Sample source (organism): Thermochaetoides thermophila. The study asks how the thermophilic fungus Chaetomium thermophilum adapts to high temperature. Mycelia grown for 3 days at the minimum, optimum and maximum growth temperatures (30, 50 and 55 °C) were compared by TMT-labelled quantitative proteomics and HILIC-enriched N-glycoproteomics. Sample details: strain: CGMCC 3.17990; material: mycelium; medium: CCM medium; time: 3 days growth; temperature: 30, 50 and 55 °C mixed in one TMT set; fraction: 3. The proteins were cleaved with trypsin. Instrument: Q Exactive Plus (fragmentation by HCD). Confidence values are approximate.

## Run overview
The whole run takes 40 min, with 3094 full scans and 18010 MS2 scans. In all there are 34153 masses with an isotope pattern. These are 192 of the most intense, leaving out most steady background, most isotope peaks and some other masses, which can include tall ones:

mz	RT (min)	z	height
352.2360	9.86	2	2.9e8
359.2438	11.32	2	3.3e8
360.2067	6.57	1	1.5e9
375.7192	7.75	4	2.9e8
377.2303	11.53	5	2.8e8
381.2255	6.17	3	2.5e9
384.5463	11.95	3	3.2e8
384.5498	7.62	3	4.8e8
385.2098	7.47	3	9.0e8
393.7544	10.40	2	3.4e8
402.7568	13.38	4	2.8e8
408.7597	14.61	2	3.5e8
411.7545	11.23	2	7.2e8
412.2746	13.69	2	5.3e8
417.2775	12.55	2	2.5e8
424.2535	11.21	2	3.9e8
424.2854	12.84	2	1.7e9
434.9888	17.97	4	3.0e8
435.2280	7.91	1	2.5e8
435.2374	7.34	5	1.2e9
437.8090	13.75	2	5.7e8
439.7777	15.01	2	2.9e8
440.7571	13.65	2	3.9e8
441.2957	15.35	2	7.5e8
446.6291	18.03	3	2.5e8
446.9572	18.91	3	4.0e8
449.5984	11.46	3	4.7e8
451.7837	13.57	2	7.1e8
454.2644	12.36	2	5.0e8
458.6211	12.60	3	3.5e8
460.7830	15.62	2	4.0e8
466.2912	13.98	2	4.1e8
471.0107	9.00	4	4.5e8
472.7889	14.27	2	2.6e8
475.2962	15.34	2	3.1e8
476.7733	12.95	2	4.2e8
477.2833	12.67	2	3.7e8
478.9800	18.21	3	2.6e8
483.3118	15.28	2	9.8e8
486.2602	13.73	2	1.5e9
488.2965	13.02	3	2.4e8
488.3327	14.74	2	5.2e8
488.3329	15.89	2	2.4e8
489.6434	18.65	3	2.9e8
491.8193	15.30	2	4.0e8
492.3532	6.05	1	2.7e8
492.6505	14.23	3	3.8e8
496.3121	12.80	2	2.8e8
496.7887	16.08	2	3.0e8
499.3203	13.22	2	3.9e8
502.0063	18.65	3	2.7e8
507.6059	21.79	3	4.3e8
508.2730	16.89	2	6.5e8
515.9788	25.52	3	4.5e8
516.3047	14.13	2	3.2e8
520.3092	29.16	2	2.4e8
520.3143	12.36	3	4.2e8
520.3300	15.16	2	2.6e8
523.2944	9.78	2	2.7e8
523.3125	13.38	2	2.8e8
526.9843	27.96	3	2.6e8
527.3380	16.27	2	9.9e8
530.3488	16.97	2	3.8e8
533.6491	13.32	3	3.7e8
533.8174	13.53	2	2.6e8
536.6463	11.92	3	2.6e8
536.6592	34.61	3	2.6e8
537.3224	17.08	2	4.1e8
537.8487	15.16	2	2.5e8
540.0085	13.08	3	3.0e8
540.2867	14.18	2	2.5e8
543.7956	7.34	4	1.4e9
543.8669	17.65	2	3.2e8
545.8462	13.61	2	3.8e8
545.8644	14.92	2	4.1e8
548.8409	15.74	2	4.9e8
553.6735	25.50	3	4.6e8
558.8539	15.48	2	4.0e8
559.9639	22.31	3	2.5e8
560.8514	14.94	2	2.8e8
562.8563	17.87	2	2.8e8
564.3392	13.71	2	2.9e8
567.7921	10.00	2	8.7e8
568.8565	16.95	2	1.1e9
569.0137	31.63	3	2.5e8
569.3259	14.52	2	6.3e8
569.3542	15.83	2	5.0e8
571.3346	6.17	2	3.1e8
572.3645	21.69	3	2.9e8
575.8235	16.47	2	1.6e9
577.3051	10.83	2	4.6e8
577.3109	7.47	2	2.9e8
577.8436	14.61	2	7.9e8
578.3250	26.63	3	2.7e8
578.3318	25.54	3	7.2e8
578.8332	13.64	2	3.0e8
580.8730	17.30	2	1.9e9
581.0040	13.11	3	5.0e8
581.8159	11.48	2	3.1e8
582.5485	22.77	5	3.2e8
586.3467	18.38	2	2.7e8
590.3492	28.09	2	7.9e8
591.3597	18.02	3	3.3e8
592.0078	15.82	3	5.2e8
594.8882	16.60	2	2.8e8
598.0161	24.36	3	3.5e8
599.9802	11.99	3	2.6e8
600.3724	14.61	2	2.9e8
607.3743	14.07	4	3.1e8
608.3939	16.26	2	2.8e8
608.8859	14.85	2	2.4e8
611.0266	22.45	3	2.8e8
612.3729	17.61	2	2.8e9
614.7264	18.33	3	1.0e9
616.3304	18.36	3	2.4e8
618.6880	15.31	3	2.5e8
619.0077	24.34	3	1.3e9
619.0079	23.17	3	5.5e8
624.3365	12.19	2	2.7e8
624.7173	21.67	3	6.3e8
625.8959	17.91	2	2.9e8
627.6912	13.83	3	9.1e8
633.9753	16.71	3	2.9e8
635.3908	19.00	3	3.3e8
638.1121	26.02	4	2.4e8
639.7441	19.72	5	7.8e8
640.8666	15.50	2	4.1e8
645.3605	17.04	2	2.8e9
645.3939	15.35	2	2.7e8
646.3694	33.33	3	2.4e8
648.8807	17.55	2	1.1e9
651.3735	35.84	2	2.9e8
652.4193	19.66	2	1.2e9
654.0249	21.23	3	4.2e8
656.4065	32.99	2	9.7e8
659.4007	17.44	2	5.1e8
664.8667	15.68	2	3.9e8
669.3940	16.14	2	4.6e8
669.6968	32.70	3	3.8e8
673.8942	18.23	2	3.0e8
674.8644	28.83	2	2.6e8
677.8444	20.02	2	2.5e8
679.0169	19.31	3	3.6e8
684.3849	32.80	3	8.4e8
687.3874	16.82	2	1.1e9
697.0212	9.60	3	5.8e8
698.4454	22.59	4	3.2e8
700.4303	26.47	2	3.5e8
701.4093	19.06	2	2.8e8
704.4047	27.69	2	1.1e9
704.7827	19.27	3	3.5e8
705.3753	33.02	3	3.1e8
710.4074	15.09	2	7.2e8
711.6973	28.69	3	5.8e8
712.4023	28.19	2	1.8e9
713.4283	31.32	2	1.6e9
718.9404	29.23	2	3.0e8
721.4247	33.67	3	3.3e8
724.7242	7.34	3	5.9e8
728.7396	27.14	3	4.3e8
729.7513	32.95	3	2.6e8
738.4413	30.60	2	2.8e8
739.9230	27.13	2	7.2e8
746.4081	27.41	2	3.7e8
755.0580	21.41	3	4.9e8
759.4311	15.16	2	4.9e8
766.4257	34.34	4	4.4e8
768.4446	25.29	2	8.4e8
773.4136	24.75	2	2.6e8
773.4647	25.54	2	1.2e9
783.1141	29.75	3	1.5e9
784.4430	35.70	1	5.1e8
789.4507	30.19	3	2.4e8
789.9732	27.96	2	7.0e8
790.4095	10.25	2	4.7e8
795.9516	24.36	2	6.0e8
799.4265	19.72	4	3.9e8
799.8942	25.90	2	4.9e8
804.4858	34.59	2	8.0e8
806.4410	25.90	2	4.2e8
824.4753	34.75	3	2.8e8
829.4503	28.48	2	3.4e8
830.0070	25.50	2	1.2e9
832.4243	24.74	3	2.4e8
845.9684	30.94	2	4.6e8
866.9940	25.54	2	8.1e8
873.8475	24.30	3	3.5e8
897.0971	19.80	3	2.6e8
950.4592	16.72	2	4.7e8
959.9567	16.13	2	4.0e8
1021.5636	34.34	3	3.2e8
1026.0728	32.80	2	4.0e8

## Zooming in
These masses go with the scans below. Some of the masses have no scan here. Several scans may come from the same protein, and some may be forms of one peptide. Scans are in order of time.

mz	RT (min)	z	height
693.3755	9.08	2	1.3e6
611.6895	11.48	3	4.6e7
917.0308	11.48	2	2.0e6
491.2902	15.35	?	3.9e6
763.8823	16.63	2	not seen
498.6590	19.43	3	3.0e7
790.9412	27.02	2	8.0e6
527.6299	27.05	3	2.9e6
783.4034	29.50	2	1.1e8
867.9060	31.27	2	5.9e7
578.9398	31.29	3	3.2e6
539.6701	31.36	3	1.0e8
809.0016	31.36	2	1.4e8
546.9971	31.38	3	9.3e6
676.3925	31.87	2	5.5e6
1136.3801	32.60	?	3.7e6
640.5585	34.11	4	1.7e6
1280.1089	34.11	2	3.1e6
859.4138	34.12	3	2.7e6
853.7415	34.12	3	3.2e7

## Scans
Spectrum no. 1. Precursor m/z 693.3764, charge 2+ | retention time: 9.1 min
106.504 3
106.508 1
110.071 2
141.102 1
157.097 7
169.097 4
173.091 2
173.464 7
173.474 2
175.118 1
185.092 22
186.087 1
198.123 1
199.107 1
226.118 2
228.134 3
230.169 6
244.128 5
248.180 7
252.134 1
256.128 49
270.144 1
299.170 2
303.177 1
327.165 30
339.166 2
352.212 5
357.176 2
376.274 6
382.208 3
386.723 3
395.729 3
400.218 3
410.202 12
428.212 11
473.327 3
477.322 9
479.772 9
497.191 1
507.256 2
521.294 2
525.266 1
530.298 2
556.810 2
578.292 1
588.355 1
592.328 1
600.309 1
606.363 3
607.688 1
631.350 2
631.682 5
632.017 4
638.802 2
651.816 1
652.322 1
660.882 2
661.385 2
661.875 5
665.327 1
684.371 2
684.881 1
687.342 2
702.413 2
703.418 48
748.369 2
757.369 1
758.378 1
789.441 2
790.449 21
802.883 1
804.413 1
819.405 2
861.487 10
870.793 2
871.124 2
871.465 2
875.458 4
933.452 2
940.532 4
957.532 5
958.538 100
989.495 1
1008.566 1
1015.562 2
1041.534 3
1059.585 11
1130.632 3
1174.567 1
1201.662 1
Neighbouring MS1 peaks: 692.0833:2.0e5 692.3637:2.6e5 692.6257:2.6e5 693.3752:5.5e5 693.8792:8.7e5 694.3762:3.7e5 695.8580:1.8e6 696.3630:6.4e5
Labelled peaks: no assignments
Proposed sequence: not identified

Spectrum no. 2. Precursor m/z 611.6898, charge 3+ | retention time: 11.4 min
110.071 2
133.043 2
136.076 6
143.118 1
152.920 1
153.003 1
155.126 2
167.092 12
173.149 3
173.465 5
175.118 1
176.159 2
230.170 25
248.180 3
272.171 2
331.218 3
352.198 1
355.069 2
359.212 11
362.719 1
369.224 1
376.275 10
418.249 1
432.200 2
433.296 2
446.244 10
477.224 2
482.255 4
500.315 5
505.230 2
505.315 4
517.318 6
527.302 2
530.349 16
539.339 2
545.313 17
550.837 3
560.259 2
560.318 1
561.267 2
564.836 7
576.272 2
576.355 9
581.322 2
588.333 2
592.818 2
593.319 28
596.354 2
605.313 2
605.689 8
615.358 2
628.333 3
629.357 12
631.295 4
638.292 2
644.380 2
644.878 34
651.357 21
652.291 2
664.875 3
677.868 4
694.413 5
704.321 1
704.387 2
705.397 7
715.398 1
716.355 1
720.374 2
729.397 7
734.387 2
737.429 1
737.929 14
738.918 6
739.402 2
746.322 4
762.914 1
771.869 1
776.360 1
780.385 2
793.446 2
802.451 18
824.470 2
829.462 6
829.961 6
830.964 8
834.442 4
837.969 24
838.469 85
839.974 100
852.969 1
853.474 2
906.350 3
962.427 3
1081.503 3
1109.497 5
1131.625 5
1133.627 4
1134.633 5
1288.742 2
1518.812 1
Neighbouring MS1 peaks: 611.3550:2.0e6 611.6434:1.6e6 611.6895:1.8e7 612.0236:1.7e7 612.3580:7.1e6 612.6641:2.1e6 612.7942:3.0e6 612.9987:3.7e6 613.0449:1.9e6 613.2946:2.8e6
Labelled peaks: 376.275 = y1 +K[TMT6plex], 505.315 = y2 +E, 576.355 = y3 +A, 705.397 = y4 +E, 834.442 = y5 +E, 596.354 = y6^2 +K[TMT6plex], 1288.742 = y7 +P, 644.878 = y7^2, 694.413 = y8^2 +V, 737.929 = y9^2 +S, 359.212 = b1 +[TMT6plex]-E, 446.244 = b2 +S, 545.313 = b3 +V, 500.315 = b5^2 +PK[TMT6plex], 564.836 = b6^2 +E, 629.357 = b7^2 +E, 664.875 = b8^2 +A, 729.397 = b9^2 +E, 527.302 = b3-H2O, 331.218 = a1, 418.249 = a2, 517.318 = a3, 605.689 = parent-H2O^3, 230.170 = tag ion
Proposed sequence: [TMT6plex]-ESVPK[TMT6plex]EEAEK[TMT6plex] (99%)
From: Uncharacterized protein (CTHT_0069760, G0SHE7, Chaetomium thermophilum)

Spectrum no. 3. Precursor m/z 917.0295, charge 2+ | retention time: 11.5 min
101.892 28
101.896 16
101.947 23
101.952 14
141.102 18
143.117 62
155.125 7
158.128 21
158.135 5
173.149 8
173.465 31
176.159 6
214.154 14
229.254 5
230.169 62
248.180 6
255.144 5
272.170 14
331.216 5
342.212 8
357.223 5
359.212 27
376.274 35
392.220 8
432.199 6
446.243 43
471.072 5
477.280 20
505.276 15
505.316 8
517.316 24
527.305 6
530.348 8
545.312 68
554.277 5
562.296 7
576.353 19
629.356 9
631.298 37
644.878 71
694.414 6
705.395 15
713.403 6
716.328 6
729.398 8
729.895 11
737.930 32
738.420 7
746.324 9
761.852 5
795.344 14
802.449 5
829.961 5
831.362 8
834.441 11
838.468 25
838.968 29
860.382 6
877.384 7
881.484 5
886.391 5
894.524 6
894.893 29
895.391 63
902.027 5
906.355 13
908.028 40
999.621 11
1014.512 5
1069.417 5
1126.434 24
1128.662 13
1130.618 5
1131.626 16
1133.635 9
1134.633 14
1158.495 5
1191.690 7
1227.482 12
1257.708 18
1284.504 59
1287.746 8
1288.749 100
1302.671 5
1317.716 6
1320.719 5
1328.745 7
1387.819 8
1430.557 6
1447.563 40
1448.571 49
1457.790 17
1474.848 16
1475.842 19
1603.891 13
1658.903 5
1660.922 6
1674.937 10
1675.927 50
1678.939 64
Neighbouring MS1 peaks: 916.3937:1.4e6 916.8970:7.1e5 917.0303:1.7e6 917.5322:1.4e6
The same neutral mass as scan 2, in a different charge state and at about the same time. Shared peaks include that scan's y2, y3, y4, y5, y7, y7^2, y8^2 and y9^2.
Labelled peaks: 376.274 = y1 +K[TMT6plex], 505.316 = y2 +E, 576.353 = y3 +A, 705.395 = y4 +E, 834.441 = y5 +E, 1191.690 = y6 +K[TMT6plex], 1288.749 = y7 +P, 644.878 = y7^2, 1387.819 = y8 +V, 694.414 = y8^2, 1474.848 = y9 +S, 737.930 = y9^2, 359.212 = b1 +[TMT6plex]-E, 446.243 = b2 +S, 545.312 = b3 +V, 999.621 = b5 +PK[TMT6plex], 1128.662 = b6 +E, 1257.708 = b7 +E, 629.356 = b7^2, 1328.745 = b8 +A, 1457.790 = b9 +E, 729.398 = b9^2, 527.305 = b3-H2O, 331.216 = a1, 517.316 = a3, 908.028 = parent-H2O^2, 713.403 = PK[TMT6plex]EE internal, 230.169 = tag ion, 729.895 = b9^2 M+1, 1475.842 = y9 M+1
Proposed sequence: [TMT6plex]-ESVPK[TMT6plex]EEAEK[TMT6plex] (99%)
From: Uncharacterized protein (CTHT_0069760, G0SHE7, Chaetomium thermophilum)

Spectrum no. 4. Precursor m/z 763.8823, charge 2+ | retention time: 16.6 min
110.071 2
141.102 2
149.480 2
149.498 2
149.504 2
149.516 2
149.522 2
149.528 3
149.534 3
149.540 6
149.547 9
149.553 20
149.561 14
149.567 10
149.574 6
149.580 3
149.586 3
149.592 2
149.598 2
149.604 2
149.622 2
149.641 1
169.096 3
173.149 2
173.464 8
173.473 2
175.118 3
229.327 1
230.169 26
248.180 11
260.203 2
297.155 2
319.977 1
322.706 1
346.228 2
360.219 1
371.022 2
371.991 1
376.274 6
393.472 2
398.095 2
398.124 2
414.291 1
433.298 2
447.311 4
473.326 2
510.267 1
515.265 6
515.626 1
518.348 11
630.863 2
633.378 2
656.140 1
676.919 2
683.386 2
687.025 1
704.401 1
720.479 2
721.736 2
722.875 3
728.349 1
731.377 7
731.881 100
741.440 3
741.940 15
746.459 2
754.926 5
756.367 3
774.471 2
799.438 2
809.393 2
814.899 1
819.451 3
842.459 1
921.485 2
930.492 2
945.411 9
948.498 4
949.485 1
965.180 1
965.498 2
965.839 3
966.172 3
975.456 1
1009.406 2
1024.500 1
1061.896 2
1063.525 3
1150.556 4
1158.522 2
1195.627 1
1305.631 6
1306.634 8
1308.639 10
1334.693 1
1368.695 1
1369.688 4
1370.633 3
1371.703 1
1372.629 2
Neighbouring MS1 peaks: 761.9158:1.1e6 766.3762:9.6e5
Labelled peaks: 376.274 = y1 +K[TMT6plex], 447.311 = y2 +A, 518.348 = y3 +A, 633.378 = y4 +D, 819.451 = y5 +W, 948.498 = y6 +E, 1063.525 = y7 +D, 1150.556 = y8 +S, 1009.406 = b6, 930.492 = y6-H2O, 515.265 = b3-CH4SO, 945.411 = b6-CH4SO, 731.881 = parent-CH4SO^2, 230.169 = tag ion
Proposed sequence: [TMT6plex]-M[Oxidation]SDEWDAAK[TMT6plex] (90%)
From: Uncharacterized protein (CTHT_0033870, G0S5W5, Chaetomium thermophilum)

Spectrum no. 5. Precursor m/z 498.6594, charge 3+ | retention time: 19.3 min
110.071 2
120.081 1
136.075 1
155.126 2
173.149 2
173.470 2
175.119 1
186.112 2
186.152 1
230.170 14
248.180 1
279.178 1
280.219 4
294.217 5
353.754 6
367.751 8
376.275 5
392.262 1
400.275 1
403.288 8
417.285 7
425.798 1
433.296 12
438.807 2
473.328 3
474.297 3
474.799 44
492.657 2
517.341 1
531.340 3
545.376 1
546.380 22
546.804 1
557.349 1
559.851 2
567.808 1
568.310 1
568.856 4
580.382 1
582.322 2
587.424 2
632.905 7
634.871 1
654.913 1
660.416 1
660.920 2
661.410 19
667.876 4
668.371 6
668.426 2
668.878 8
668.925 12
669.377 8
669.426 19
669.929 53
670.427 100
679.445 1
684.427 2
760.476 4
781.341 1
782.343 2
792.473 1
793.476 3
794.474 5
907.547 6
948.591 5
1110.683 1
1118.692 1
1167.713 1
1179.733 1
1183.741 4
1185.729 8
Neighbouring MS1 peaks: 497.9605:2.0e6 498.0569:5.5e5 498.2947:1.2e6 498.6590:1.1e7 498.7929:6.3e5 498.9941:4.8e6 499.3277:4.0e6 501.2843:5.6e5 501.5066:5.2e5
Labelled peaks: 376.275 = y1 +K[TMT6plex], 433.296 = y2 +G, 546.380 = y3 +I, 661.410 = y4 +D, 760.476 = y5 +V, 907.547 = y6 +F, 587.424 = b1 +[TMT6plex]-K[TMT6plex], 294.217 = b1^2, 367.751 = b2^2 +F, 417.285 = b3^2 +V, 948.591 = b4 +D, 474.799 = b4^2, 531.340 = b5^2 +I, 1118.692 = b6 +G, 559.851 = b6^2, 492.657 = parent-H2O^3, 120.081 = immonium F, 230.170 = tag ion
Proposed sequence: [TMT6plex]-K[TMT6plex]FVDIGK[TMT6plex] (99%)
From: Orotidine 5'-phosphate decarboxylase (CTHT_0006880, G0RYJ1, Chaetomium thermophilum)

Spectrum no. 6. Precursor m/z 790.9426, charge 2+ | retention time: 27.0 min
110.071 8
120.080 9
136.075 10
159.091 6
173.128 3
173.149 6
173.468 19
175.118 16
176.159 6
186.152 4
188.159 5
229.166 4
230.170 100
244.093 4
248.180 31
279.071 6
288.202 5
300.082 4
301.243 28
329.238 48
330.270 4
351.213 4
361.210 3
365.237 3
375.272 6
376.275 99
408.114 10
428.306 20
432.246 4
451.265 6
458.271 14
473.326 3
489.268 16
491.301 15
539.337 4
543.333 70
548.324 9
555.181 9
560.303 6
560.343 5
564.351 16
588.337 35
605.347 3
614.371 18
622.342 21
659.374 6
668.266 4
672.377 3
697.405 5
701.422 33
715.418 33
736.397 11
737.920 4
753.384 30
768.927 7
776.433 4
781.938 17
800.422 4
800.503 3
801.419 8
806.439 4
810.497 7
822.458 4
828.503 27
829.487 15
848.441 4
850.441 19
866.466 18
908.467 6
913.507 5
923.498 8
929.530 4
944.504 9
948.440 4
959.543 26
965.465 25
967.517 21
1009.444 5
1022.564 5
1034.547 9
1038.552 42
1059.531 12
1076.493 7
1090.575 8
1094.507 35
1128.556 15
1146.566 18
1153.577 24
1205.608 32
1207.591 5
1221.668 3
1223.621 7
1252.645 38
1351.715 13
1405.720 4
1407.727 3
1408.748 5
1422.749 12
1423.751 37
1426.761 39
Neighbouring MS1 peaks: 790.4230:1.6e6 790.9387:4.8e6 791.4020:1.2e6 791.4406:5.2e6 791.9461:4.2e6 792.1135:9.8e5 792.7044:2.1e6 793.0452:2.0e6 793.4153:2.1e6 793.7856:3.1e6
Labelled peaks: 376.275 = y1 +K[TMT6plex], 491.301 = y2 +D, 622.342 = y3 +M, 753.384 = y4 +M, 866.466 = y5 +L, 967.517 = y6 +T, 1038.552 = y7 +A, 1153.577 = y8 +D, 1252.645 = y9 +V, 329.238 = b1 +[TMT6plex]-V, 428.306 = b2 +V, 543.333 = b3 +D, 614.371 = b4 +A, 715.418 = b5 +T, 828.503 = b6 +L, 959.543 = b7 +M, 1090.575 = b8 +M, 1205.608 = b9 +D, 697.405 = b5-H2O, 810.497 = b6-H2O, 301.243 = a1, 800.503 = a6, 781.938 = parent-H2O^2, 230.170 = tag ion
Proposed sequence: [TMT6plex]-VVDATLMMDK[TMT6plex] (99%)
From: RRM domain-containing protein (CTHT_0062490, G0SE55, Chaetomium thermophilum)

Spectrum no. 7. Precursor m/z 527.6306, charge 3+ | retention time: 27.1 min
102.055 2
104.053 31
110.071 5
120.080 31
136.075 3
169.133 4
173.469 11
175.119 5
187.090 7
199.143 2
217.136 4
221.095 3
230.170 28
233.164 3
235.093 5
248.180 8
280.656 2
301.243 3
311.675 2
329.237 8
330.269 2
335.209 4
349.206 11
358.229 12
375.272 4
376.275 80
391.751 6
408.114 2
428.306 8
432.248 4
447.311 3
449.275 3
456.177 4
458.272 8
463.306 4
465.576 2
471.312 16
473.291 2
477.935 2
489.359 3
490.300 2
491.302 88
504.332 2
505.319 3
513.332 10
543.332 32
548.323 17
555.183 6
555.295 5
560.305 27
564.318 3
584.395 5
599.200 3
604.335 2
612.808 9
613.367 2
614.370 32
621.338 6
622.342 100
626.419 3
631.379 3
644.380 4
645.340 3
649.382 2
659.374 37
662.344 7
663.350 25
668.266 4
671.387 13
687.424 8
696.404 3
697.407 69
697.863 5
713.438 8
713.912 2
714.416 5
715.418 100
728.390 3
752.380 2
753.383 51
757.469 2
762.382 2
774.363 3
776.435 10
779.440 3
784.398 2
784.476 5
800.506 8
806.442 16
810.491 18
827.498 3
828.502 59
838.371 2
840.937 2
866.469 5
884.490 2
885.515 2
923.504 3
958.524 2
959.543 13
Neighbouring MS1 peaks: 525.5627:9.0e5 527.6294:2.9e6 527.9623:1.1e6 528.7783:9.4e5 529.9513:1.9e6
The same neutral mass as scan 6, at another charge and at about the same time. The peaks in common include scan 6's b5, b6, b7, y1, y2, y3, y4 and y5.
Labelled peaks: 376.275 = y1 +K[TMT6plex], 491.302 = y2 +D, 622.342 = y3 +M, 311.675 = y3^2, 753.383 = y4 +M, 866.469 = y5 +L, 329.237 = b1 +[TMT6plex]-V, 428.306 = b2 +V, 543.332 = b3 +D, 614.370 = b4 +A, 715.418 = b5 +T, 828.502 = b6 +L, 959.543 = b7 +M, 473.291 = y2-H2O, 604.335 = y3-H2O, 697.407 = b5-H2O, 810.491 = b6-H2O, 301.243 = a1, 687.424 = a5, 800.506 = a6, 104.053 = immonium M, 230.170 = tag ion
Proposed sequence: [TMT6plex]-VVDATLMMDK[TMT6plex] (99%)
From: RRM domain-containing protein (CTHT_0062490, G0SE55, Chaetomium thermophilum)

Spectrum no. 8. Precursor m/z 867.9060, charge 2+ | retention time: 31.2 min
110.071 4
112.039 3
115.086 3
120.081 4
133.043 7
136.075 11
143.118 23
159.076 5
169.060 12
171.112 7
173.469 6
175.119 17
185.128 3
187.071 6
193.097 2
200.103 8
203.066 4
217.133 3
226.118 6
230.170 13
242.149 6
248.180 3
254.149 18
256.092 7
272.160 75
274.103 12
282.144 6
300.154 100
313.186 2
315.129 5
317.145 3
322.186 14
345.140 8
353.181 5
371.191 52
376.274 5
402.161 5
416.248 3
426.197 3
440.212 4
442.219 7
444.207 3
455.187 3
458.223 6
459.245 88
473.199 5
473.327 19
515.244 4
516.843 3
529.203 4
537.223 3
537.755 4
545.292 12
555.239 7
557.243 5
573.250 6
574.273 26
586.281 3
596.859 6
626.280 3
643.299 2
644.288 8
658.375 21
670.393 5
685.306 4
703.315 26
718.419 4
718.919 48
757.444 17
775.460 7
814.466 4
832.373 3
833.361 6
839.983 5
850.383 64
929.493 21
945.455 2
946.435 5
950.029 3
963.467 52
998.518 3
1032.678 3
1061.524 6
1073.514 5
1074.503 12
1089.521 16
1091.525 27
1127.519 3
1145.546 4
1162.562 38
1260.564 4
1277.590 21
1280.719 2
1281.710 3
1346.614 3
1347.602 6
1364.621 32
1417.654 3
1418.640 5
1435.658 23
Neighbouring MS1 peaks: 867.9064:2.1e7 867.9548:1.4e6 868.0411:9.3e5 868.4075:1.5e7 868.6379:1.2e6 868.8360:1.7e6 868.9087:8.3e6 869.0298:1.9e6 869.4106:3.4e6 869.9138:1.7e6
Labelled peaks: 175.119 = y1 +R, 322.186 = y2 +F, 459.245 = y3 +H, 574.273 = y4 +D, 703.315 = y5 +E, 850.383 = y6 +F, 963.467 = y7 +L, 1091.525 = y8 +Q, 1162.562 = y9 +A, 1277.590 = y10 +D, 1364.621 = y11 +S, 1435.658 = y12 +A, 187.071 = b2 +[Acetyl]-SG, 300.154 = b3 +I, 371.191 = b4 +A, 458.223 = b5 +S, 573.250 = b6 +D, 644.288 = b7 +A, 442.219 = y3-NH3, 557.243 = y4-NH3, 685.306 = y5-H2O, 832.373 = y6-H2O, 833.361 = y6-NH3, 945.455 = y7-H2O, 946.435 = y7-NH3, 1073.514 = y8-H2O, 1074.503 = y8-NH3, 537.755 = y8-NH3^2, 1145.546 = y9-NH3, 1260.564 = y10-NH3, 1346.614 = y11-H2O, 1347.602 = y11-NH3, 1417.654 = y12-H2O, 1418.640 = y12-NH3, 169.060 = b2-H2O, 282.144 = b3-H2O, 353.181 = b4-H2O, 440.212 = b5-H2O, 555.239 = b6-H2O, 626.280 = b7-H2O, 159.076 = a2, 272.160 = a3, 143.118 = GI-CO internal, 171.112 = GI internal, 185.128 = IA internal, 200.103 = AQ internal, 203.066 = SD internal, 242.149 = QL internal, 256.092 = ASD-H2O internal, 274.103 = ASD internal, 313.186 = AQL internal, 315.129 = DAQ internal, 345.140 = ASDA internal, 402.161 = SDAQ internal, 529.203 = FEDH internal, 110.071 = immonium H, 120.081 = immonium F
Proposed sequence: [Acetyl]-SGIASDAQLFEDHFR (99%)
From: DNA-directed RNA polymerases I, II, and III subunit RPABC3 (CTHT_0033930, G0S625, Chaetomium thermophilum)

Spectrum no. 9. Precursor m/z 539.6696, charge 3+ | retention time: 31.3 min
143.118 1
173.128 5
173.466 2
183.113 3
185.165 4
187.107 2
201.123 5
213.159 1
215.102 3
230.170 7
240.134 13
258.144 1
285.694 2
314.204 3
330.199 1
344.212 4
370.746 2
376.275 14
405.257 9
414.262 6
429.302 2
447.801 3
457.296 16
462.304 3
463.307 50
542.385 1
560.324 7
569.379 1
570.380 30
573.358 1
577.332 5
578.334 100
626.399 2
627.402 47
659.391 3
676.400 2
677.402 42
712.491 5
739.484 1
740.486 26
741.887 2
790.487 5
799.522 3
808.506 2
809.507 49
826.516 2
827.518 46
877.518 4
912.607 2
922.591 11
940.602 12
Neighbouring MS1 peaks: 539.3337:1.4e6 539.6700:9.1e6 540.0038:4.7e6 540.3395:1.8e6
Labelled peaks: 376.275 = y1 +K[TMT6plex], 463.307 = y2 +S, 578.334 = y3 +D, 677.402 = y4 +V, 790.487 = y5 +L, 877.518 = y6 +S, 344.212 = b1 +[TMT6plex]-N, 457.296 = b2 +L, 570.380 = b3 +L, 627.402 = b4 +G, 740.486 = b5 +L, 827.518 = b6 +S, 940.602 = b7 +L, 560.324 = y3-H2O, 659.391 = y4-H2O, 330.199 = y4-H2O^2, 809.507 = b6-H2O, 922.591 = b7-H2O, 429.302 = a2, 542.385 = a3, 712.491 = a5, 799.522 = a6, 912.607 = a7, 173.128 = LS-CO internal, 183.113 = LS-H2O internal, 185.165 = LV-CO internal, 187.107 = VD-CO internal, 201.123 = LS internal, 213.159 = LV internal, 215.102 = VD internal, 240.134 = GLS-H2O internal, 258.144 = GLS internal, 314.204 = LSL internal, 230.170 = tag ion
Proposed sequence: [TMT6plex]-NLLGLSLVDSK[TMT6plex] (99%)
From: Uncharacterized protein (CTHT_0069760, G0SHE7, Chaetomium thermophilum)

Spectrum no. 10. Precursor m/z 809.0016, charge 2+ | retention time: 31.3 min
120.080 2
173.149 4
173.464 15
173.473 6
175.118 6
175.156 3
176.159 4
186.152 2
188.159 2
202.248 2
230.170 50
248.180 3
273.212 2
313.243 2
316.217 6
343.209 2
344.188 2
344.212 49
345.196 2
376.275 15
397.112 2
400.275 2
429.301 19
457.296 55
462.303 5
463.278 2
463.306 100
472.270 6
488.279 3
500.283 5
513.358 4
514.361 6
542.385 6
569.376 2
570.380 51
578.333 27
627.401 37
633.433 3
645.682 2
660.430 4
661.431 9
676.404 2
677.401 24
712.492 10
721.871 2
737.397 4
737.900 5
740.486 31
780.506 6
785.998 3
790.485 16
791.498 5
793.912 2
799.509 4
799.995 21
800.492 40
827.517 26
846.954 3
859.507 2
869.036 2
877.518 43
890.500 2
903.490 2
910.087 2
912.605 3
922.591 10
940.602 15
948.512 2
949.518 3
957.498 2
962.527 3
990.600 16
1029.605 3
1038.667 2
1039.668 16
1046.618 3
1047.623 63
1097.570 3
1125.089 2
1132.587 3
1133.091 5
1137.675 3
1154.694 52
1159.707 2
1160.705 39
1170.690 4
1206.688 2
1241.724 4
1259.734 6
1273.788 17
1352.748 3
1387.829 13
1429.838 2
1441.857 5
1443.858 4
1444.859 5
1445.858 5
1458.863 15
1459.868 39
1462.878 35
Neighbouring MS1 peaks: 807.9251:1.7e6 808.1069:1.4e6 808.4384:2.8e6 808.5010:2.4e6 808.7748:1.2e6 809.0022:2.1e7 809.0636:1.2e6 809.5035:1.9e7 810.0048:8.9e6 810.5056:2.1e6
The same neutral mass as scan 9, in a different charge state and at about the same time. Recurring here: that scan's b6, b7, y1, y2, y3, y4, y5 and y6.
Labelled peaks: 376.275 = y1 +K[TMT6plex], 463.306 = y2 +S, 578.333 = y3 +D, 677.401 = y4 +V, 790.485 = y5 +L, 877.518 = y6 +S, 990.600 = y7 +L, 1047.623 = y8 +G, 1160.705 = y9 +L, 1273.788 = y10 +L, 344.212 = b1 +[TMT6plex]-N, 457.296 = b2 +L, 570.380 = b3 +L, 627.401 = b4 +G, 740.486 = b5 +L, 827.517 = b6 +S, 940.602 = b7 +L, 1039.668 = b8 +V, 1154.694 = b9 +D, 1241.724 = b10 +S, 859.507 = y6-H2O, 1029.605 = y8-H2O, 922.591 = b7-H2O, 1137.675 = b9-NH3, 316.217 = a1, 429.301 = a2, 542.385 = a3, 712.492 = a5, 912.605 = a7, 799.995 = parent-H2O^2, 800.492 = parent-NH3^2, 230.170 = tag ion
Proposed sequence: [TMT6plex]-NLLGLSLVDSK[TMT6plex] (99%)
From: Uncharacterized protein (CTHT_0069760, G0SHE7, Chaetomium thermophilum)

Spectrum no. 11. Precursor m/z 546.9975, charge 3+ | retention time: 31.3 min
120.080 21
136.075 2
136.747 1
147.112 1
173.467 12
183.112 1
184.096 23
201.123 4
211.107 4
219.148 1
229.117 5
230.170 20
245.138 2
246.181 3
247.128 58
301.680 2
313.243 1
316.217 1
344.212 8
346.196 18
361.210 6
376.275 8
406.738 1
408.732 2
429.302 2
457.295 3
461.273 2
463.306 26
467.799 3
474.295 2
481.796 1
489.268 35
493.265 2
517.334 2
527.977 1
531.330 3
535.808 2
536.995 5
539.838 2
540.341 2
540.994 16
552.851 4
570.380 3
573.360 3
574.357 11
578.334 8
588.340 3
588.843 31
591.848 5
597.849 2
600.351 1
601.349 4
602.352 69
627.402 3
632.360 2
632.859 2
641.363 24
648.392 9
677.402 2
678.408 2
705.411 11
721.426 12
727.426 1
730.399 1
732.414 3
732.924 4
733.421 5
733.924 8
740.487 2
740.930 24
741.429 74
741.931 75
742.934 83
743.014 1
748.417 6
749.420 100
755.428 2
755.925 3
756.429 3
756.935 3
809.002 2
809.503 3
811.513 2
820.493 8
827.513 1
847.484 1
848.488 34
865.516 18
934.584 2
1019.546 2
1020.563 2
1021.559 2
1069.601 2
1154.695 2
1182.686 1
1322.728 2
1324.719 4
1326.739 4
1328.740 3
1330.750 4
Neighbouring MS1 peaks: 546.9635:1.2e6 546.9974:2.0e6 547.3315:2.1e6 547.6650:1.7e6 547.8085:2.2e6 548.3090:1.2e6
Labelled peaks: no assignments
Proposed sequence: no confident match

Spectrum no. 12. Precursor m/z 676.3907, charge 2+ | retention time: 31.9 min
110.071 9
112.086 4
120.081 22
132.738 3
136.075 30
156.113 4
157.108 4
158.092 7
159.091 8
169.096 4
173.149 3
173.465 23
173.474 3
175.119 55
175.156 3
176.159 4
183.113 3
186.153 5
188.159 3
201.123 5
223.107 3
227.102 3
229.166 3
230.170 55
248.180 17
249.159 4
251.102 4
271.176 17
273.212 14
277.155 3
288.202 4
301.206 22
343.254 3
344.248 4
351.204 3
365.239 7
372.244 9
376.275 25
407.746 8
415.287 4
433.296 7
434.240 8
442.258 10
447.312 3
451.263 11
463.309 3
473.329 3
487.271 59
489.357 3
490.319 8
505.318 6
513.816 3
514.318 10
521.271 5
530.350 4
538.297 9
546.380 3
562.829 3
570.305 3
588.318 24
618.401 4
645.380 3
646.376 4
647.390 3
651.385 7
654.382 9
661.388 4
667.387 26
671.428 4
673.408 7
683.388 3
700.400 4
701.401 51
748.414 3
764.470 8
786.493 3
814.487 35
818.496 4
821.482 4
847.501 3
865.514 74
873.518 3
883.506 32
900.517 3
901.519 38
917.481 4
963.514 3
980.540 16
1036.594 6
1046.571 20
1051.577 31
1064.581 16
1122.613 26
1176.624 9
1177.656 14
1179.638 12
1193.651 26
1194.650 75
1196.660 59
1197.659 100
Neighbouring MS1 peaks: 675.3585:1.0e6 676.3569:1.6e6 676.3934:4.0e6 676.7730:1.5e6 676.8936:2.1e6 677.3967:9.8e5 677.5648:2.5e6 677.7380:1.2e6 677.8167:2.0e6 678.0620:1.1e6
Labelled peaks: 175.119 = y1 +R, 288.202 = y2 +L, 451.263 = y3 +Y, 538.297 = y4 +S, 651.385 = y5 +L, 764.470 = y6 +L, 865.514 = y7 +T, 980.540 = y8 +D, 1051.577 = y9 +A, 301.206 = b1 +[TMT6plex]-A, 372.244 = b2 +A, 487.271 = b3 +D, 588.318 = b4 +T, 701.401 = b5 +L, 814.487 = b6 +L, 901.519 = b7 +S, 1064.581 = b8 +Y, 1177.656 = b9 +L, 157.108 = y1-H2O, 158.092 = y1-NH3, 271.176 = y2-NH3, 434.240 = y3-NH3, 521.271 = y4-NH3, 847.501 = y7-H2O, 963.514 = y8-NH3, 570.305 = b4-H2O, 683.388 = b5-H2O, 883.506 = b7-H2O, 1046.571 = b8-H2O, 273.212 = a1, 344.248 = a2, 673.408 = a5, 786.493 = a6, 873.518 = a7, 667.387 = parent-H2O^2, 183.113 = LS-H2O internal, 201.123 = LS internal, 223.107 = SY-CO internal, 249.159 = YL-CO internal, 251.102 = SY internal, 277.155 = YL internal, 112.086 = immonium R-NH3, 136.075 = immonium Y, 230.170 = tag ion
Proposed sequence: [TMT6plex]-AADTLLSYLR (99%)
From: HTH CENPB-type domain-containing protein (CTHT_0024110, G0S5A4, Chaetomium thermophilum)

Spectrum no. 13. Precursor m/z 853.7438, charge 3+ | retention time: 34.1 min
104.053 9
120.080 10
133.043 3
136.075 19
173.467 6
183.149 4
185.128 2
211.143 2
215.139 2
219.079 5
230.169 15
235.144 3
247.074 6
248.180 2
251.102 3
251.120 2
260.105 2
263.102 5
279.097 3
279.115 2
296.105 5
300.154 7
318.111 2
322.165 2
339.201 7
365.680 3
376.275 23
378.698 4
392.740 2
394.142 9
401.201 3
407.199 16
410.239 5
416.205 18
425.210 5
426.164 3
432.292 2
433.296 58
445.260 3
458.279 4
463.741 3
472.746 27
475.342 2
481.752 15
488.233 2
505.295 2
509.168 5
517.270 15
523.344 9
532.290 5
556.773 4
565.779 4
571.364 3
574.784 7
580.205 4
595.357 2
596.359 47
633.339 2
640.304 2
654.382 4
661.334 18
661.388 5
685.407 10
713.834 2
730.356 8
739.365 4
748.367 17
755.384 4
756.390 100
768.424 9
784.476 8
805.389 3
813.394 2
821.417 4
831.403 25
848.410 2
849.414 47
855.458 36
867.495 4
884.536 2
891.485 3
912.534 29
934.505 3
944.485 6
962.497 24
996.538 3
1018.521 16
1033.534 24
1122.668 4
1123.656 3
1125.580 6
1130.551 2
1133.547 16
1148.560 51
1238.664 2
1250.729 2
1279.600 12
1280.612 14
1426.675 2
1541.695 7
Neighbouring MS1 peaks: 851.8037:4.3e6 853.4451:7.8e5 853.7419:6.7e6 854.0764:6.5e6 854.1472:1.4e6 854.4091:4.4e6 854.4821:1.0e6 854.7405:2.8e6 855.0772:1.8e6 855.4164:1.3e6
Labelled peaks: 376.275 = y1 +K[TMT6plex], 433.296 = y2 +G, 596.359 = y3 +Y, 756.390 = y4 +C[Carbamidomethyl], 378.698 = y4^2, 855.458 = y5 +V, 1018.521 = y6 +Y, 1133.547 = y7 +D, 1280.612 = y8 +F, 445.260 = b3 +[TMT6plex]-AGS, 532.290 = b4 +S, 661.334 = b5 +E, 748.367 = b6 +S, 849.414 = b7 +T, 962.497 = b8 +L, 1033.534 = b9 +A, 1148.560 = b10 +D, 1279.600 = b11 +M, 1426.675 = b12 +F, 1541.695 = b13 +D, 739.365 = y4-NH3, 730.356 = b6-H2O, 831.403 = b7-H2O, 944.485 = b8-H2O, 1130.551 = b10-H2O, 633.339 = a5, 821.417 = a7, 934.505 = a8, 185.128 = LA internal, 215.139 = TL internal, 219.079 = DM-CO internal, 247.074 = DM internal, 251.102 = DY-CO internal, 251.120 = MF-CO internal, 260.105 = VC[Carbamidomethyl] internal, 263.102 = FD internal, 279.097 = DY internal, 279.115 = MF internal, 300.154 = LAD internal, 318.111 = ADM internal, 394.142 = DMF internal, 401.201 = TLAD internal, 426.164 = FDY internal, 509.168 = DMFD internal, 104.053 = immonium M, 120.080 = immonium F, 133.043 = immonium C(cam), 136.075 = immonium Y, 230.169 = tag ion
Proposed sequence: [TMT6plex]-AGSSESTLADMFDYVC[Carbamidomethyl]YGK[TMT6plex] (99%)
From: DNA-directed RNA polymerases I, II, and III subunit RPABC3 (CTHT_0033930, G0S625, Chaetomium thermophilum)

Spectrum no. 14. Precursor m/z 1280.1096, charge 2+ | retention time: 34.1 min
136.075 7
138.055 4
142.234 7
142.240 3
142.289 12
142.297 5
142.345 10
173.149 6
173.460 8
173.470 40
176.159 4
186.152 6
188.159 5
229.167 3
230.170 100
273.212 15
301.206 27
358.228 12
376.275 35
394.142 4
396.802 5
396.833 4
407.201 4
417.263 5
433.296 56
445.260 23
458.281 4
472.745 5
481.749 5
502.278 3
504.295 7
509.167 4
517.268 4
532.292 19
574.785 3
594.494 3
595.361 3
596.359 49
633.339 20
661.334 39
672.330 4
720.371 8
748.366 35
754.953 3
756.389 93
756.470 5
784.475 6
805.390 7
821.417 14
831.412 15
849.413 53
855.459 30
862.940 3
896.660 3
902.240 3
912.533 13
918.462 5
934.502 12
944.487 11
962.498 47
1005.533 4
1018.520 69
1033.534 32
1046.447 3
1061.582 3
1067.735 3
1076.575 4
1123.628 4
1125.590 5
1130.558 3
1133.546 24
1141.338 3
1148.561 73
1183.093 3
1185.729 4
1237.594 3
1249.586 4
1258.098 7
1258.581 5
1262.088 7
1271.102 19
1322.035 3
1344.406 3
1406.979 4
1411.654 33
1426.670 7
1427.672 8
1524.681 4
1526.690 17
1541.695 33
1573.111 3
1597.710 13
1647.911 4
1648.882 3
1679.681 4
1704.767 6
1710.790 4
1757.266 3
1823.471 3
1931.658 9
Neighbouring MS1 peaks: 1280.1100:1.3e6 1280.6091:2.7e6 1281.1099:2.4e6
Same neutral mass as scan 13, at another charge and at about the same time. Recurring here: scan 13's b13, y1, y2, y3, y4, y5, y6 and y7.
Labelled peaks: 376.275 = y1 +K[TMT6plex], 433.296 = y2 +G, 596.359 = y3 +Y, 756.389 = y4 +C[Carbamidomethyl], 855.459 = y5 +V, 1018.520 = y6 +Y, 1133.546 = y7 +D, 1411.654 = y9 +MF, 1526.690 = y10 +D, 1597.710 = y11 +A, 1710.790 = y12 +L, 301.206 = b1 +[TMT6plex]-A, 358.228 = b2 +G, 445.260 = b3 +S, 532.292 = b4 +S, 661.334 = b5 +E, 748.366 = b6 +S, 849.413 = b7 +T, 962.498 = b8 +L, 1033.534 = b9 +A, 1148.561 = b10 +D, 1426.670 = b12 +MF, 1541.695 = b13 +D, 1704.767 = b14 +Y, 944.487 = b8-H2O, 1130.558 = b10-H2O, 273.212 = a1, 417.263 = a3, 504.295 = a4, 633.339 = a5, 720.371 = a6, 821.417 = a7, 934.502 = a8, 1005.533 = a9, 1271.102 = parent-H2O^2, 394.142 = DMF internal, 509.167 = DMFD internal, 136.075 = immonium Y, 230.170 = tag ion, 1427.672 = b12 M+1
Proposed sequence: [TMT6plex]-AGSSESTLADMFDYVC[Carbamidomethyl]YGK[TMT6plex] (99%)
From: DNA-directed RNA polymerases I, II, and III subunit RPABC3 (CTHT_0033930, G0S625, Chaetomium thermophilum)

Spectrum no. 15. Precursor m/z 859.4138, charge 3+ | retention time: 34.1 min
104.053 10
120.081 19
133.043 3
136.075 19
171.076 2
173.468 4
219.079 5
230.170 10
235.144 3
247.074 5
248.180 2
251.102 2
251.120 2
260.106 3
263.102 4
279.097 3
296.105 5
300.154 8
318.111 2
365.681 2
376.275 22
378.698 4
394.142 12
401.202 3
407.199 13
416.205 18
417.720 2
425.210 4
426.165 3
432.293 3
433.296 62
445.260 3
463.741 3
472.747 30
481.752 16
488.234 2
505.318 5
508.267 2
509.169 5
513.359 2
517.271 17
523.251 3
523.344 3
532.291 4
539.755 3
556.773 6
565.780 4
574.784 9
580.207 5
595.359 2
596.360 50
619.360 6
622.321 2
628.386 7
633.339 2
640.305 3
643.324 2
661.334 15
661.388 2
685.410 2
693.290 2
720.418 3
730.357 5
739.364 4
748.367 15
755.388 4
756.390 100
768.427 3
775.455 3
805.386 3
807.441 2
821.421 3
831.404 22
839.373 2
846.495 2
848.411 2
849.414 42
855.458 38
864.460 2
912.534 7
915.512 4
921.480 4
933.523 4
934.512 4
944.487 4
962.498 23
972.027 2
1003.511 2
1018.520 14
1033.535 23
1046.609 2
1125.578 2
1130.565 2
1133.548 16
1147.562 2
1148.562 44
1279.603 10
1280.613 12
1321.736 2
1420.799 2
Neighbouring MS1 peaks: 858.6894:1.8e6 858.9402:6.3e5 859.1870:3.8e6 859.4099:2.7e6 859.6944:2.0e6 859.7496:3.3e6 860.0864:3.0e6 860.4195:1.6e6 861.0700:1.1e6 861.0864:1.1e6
Labelled peaks: 376.275 = y1 +K[TMT6plex], 433.296 = y2 +G, 596.360 = y3 +Y, 756.390 = y4 +C[Carbamidomethyl], 378.698 = y4^2, 855.458 = y5 +V, 1018.520 = y6 +Y, 1133.548 = y7 +D, 1280.613 = y8 +F, 445.260 = b3 +[TMT6plex]-AGS, 532.291 = b4 +S, 661.334 = b5 +E, 748.367 = b6 +S, 849.414 = b7 +T, 962.498 = b8 +L, 1033.535 = b9 +A, 1148.562 = b10 +D, 739.364 = y4-NH3, 643.324 = b5-H2O, 730.357 = b6-H2O, 831.404 = b7-H2O, 944.487 = b8-H2O, 633.339 = a5, 821.421 = a7, 251.102 = DY-CO internal, 260.106 = VC[Carbamidomethyl] internal, 263.102 = FD internal, 279.097 = DY internal, 300.154 = LAD internal, 401.202 = TLAD internal, 426.165 = FDY internal, 104.053 = immonium M, 120.081 = immonium F, 133.043 = immonium C(cam), 136.075 = immonium Y, 230.170 = tag ion
Proposed sequence: [TMT6plex]-AGSSESTLADM[Oxidation]FDYVC[Carbamidomethyl]YGK[TMT6plex] as its M+1 isotope (90%)
From: DNA-directed RNA polymerases I, II, and III subunit RPABC3 (CTHT_0033930, G0S625, Chaetomium thermophilum)

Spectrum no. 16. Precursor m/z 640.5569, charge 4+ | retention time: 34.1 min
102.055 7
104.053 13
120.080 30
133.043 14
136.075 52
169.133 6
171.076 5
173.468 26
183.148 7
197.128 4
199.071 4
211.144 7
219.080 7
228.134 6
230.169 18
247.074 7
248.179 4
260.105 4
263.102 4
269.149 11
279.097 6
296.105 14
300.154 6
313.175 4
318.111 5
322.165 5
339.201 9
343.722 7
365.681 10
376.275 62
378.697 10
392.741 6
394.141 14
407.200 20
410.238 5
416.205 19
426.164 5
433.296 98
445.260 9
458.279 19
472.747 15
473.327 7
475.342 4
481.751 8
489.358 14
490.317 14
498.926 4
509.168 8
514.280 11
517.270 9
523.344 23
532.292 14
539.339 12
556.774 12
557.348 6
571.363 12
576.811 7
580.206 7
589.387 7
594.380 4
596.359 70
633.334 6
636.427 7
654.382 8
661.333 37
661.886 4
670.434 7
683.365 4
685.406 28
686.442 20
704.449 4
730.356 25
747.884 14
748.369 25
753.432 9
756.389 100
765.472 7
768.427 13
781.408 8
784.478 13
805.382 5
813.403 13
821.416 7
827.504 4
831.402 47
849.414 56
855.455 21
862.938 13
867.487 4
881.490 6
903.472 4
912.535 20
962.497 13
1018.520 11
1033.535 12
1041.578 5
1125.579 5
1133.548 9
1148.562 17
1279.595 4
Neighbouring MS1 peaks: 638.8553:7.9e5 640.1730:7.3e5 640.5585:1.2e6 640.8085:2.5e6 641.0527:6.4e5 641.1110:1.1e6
The same neutral mass as scan 14, at another charge and at about the same time. Shared peaks include that scan's b10, y1, y2, y3, y4, y5, y6 and y7.
Labelled peaks: 376.275 = y1 +K[TMT6plex], 433.296 = y2 +G, 596.359 = y3 +Y, 756.389 = y4 +C[Carbamidomethyl], 378.697 = y4^2, 855.455 = y5 +V, 1018.520 = y6 +Y, 1133.548 = y7 +D, 445.260 = b3 +[TMT6plex]-AGS, 532.292 = b4 +S, 661.333 = b5 +E, 748.369 = b6 +S, 849.414 = b7 +T, 962.497 = b8 +L, 1033.535 = b9 +A, 1148.562 = b10 +D, 1279.595 = b11 +M, 514.280 = b4-H2O, 730.356 = b6-H2O, 831.402 = b7-H2O, 633.334 = a5, 821.416 = a7, 219.080 = DM-CO internal, 247.074 = DM internal, 260.105 = VC[Carbamidomethyl] internal, 263.102 = FD internal, 279.097 = DY internal, 300.154 = LAD internal, 318.111 = ADM internal, 394.141 = DMF internal, 426.164 = FDY internal, 509.168 = DMFD internal, 102.055 = immonium E, 104.053 = immonium M, 120.080 = immonium F, 133.043 = immonium C(cam), 136.075 = immonium Y, 230.169 = tag ion
Proposed sequence: [TMT6plex]-AGSSESTLADMFDYVC[Carbamidomethyl]YGK[TMT6plex] (99%)
From: DNA-directed RNA polymerases I, II, and III subunit RPABC3 (CTHT_0033930, G0S625, Chaetomium thermophilum)
Likely co-fragmented peptide: [TMT6plex]-VDLLNQEIEFLK[TMT6plex]/3 at m/z 640.38, with 489.358 = y2, 557.348 = b3, 636.427 = y3, 670.434 = b4, 765.472 = y4, 784.478 = b5, 912.535 = b6, 1041.578 = b7

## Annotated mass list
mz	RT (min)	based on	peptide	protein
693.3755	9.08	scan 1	not assigned	-
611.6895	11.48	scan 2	[TMT6plex]-ESVPK[TMT6plex]EEAEK[TMT6plex]	Uncharacterized protein (G0SHE7)
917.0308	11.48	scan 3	[TMT6plex]-ESVPK[TMT6plex]EEAEK[TMT6plex]	Uncharacterized protein (G0SHE7)
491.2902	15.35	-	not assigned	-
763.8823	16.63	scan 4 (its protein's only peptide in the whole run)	[TMT6plex]-M[Oxidation]SDEWDAAK[TMT6plex]	Uncharacterized protein (G0S5W5) (rests on one peptide)
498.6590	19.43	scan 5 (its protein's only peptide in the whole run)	[TMT6plex]-K[TMT6plex]FVDIGK[TMT6plex]	Orotidine 5'-phosphate decarboxylase (G0RYJ1) (rests on one peptide)
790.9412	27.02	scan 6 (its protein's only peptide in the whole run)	[TMT6plex]-VVDATLMMDK[TMT6plex]	RRM domain-containing protein (G0SE55) (rests on one peptide)
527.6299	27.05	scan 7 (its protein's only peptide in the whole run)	[TMT6plex]-VVDATLMMDK[TMT6plex]	RRM domain-containing protein (G0SE55) (rests on one peptide)
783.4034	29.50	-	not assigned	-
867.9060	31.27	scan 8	[Acetyl]-SGIASDAQLFEDHFR	DNA-directed RNA polymerases I, II, and III subunit RPABC3 (G0S625)
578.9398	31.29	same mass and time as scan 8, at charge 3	[Acetyl]-SGIASDAQLFEDHFR	DNA-directed RNA polymerases I, II, and III subunit RPABC3 (G0S625)
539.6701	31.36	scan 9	[TMT6plex]-NLLGLSLVDSK[TMT6plex]	Uncharacterized protein (G0SHE7)
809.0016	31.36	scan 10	[TMT6plex]-NLLGLSLVDSK[TMT6plex]	Uncharacterized protein (G0SHE7)
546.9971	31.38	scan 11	not assigned	-
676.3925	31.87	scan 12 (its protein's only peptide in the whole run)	[TMT6plex]-AADTLLSYLR	HTH CENPB-type domain-containing protein (G0S5A4) (rests on one peptide)
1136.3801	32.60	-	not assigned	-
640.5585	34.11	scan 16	[TMT6plex]-AGSSESTLADMFDYVC[Carbamidomethyl]YGK[TMT6plex]	DNA-directed RNA polymerases I, II, and III subunit RPABC3 (G0S625)
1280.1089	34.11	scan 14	[TMT6plex]-AGSSESTLADMFDYVC[Carbamidomethyl]YGK[TMT6plex]	DNA-directed RNA polymerases I, II, and III subunit RPABC3 (G0S625)
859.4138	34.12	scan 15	[TMT6plex]-AGSSESTLADM[Oxidation]FDYVC[Carbamidomethyl]YGK[TMT6plex] as its M+1 isotope	DNA-directed RNA polymerases I, II, and III subunit RPABC3 (G0S625)
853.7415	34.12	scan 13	[TMT6plex]-AGSSESTLADMFDYVC[Carbamidomethyl]YGK[TMT6plex]	DNA-directed RNA polymerases I, II, and III subunit RPABC3 (G0S625)

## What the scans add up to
- Scans 2, 3, 9 and 10: 2 peptides of Uncharacterized protein (CTHT_0069760, G0SHE7, Chaetomium thermophilum). These scans cover residues 142-152 and 164-173 of its 188 residues.
- Scans 8, 13, 14, 15 and 16: 2 peptides of DNA-directed RNA polymerases I, II, and III subunit RPABC3 (CTHT_0033930, G0S625, Chaetomium thermophilum). These scans cover residues 2-16 and 88-106 of its 154 residues.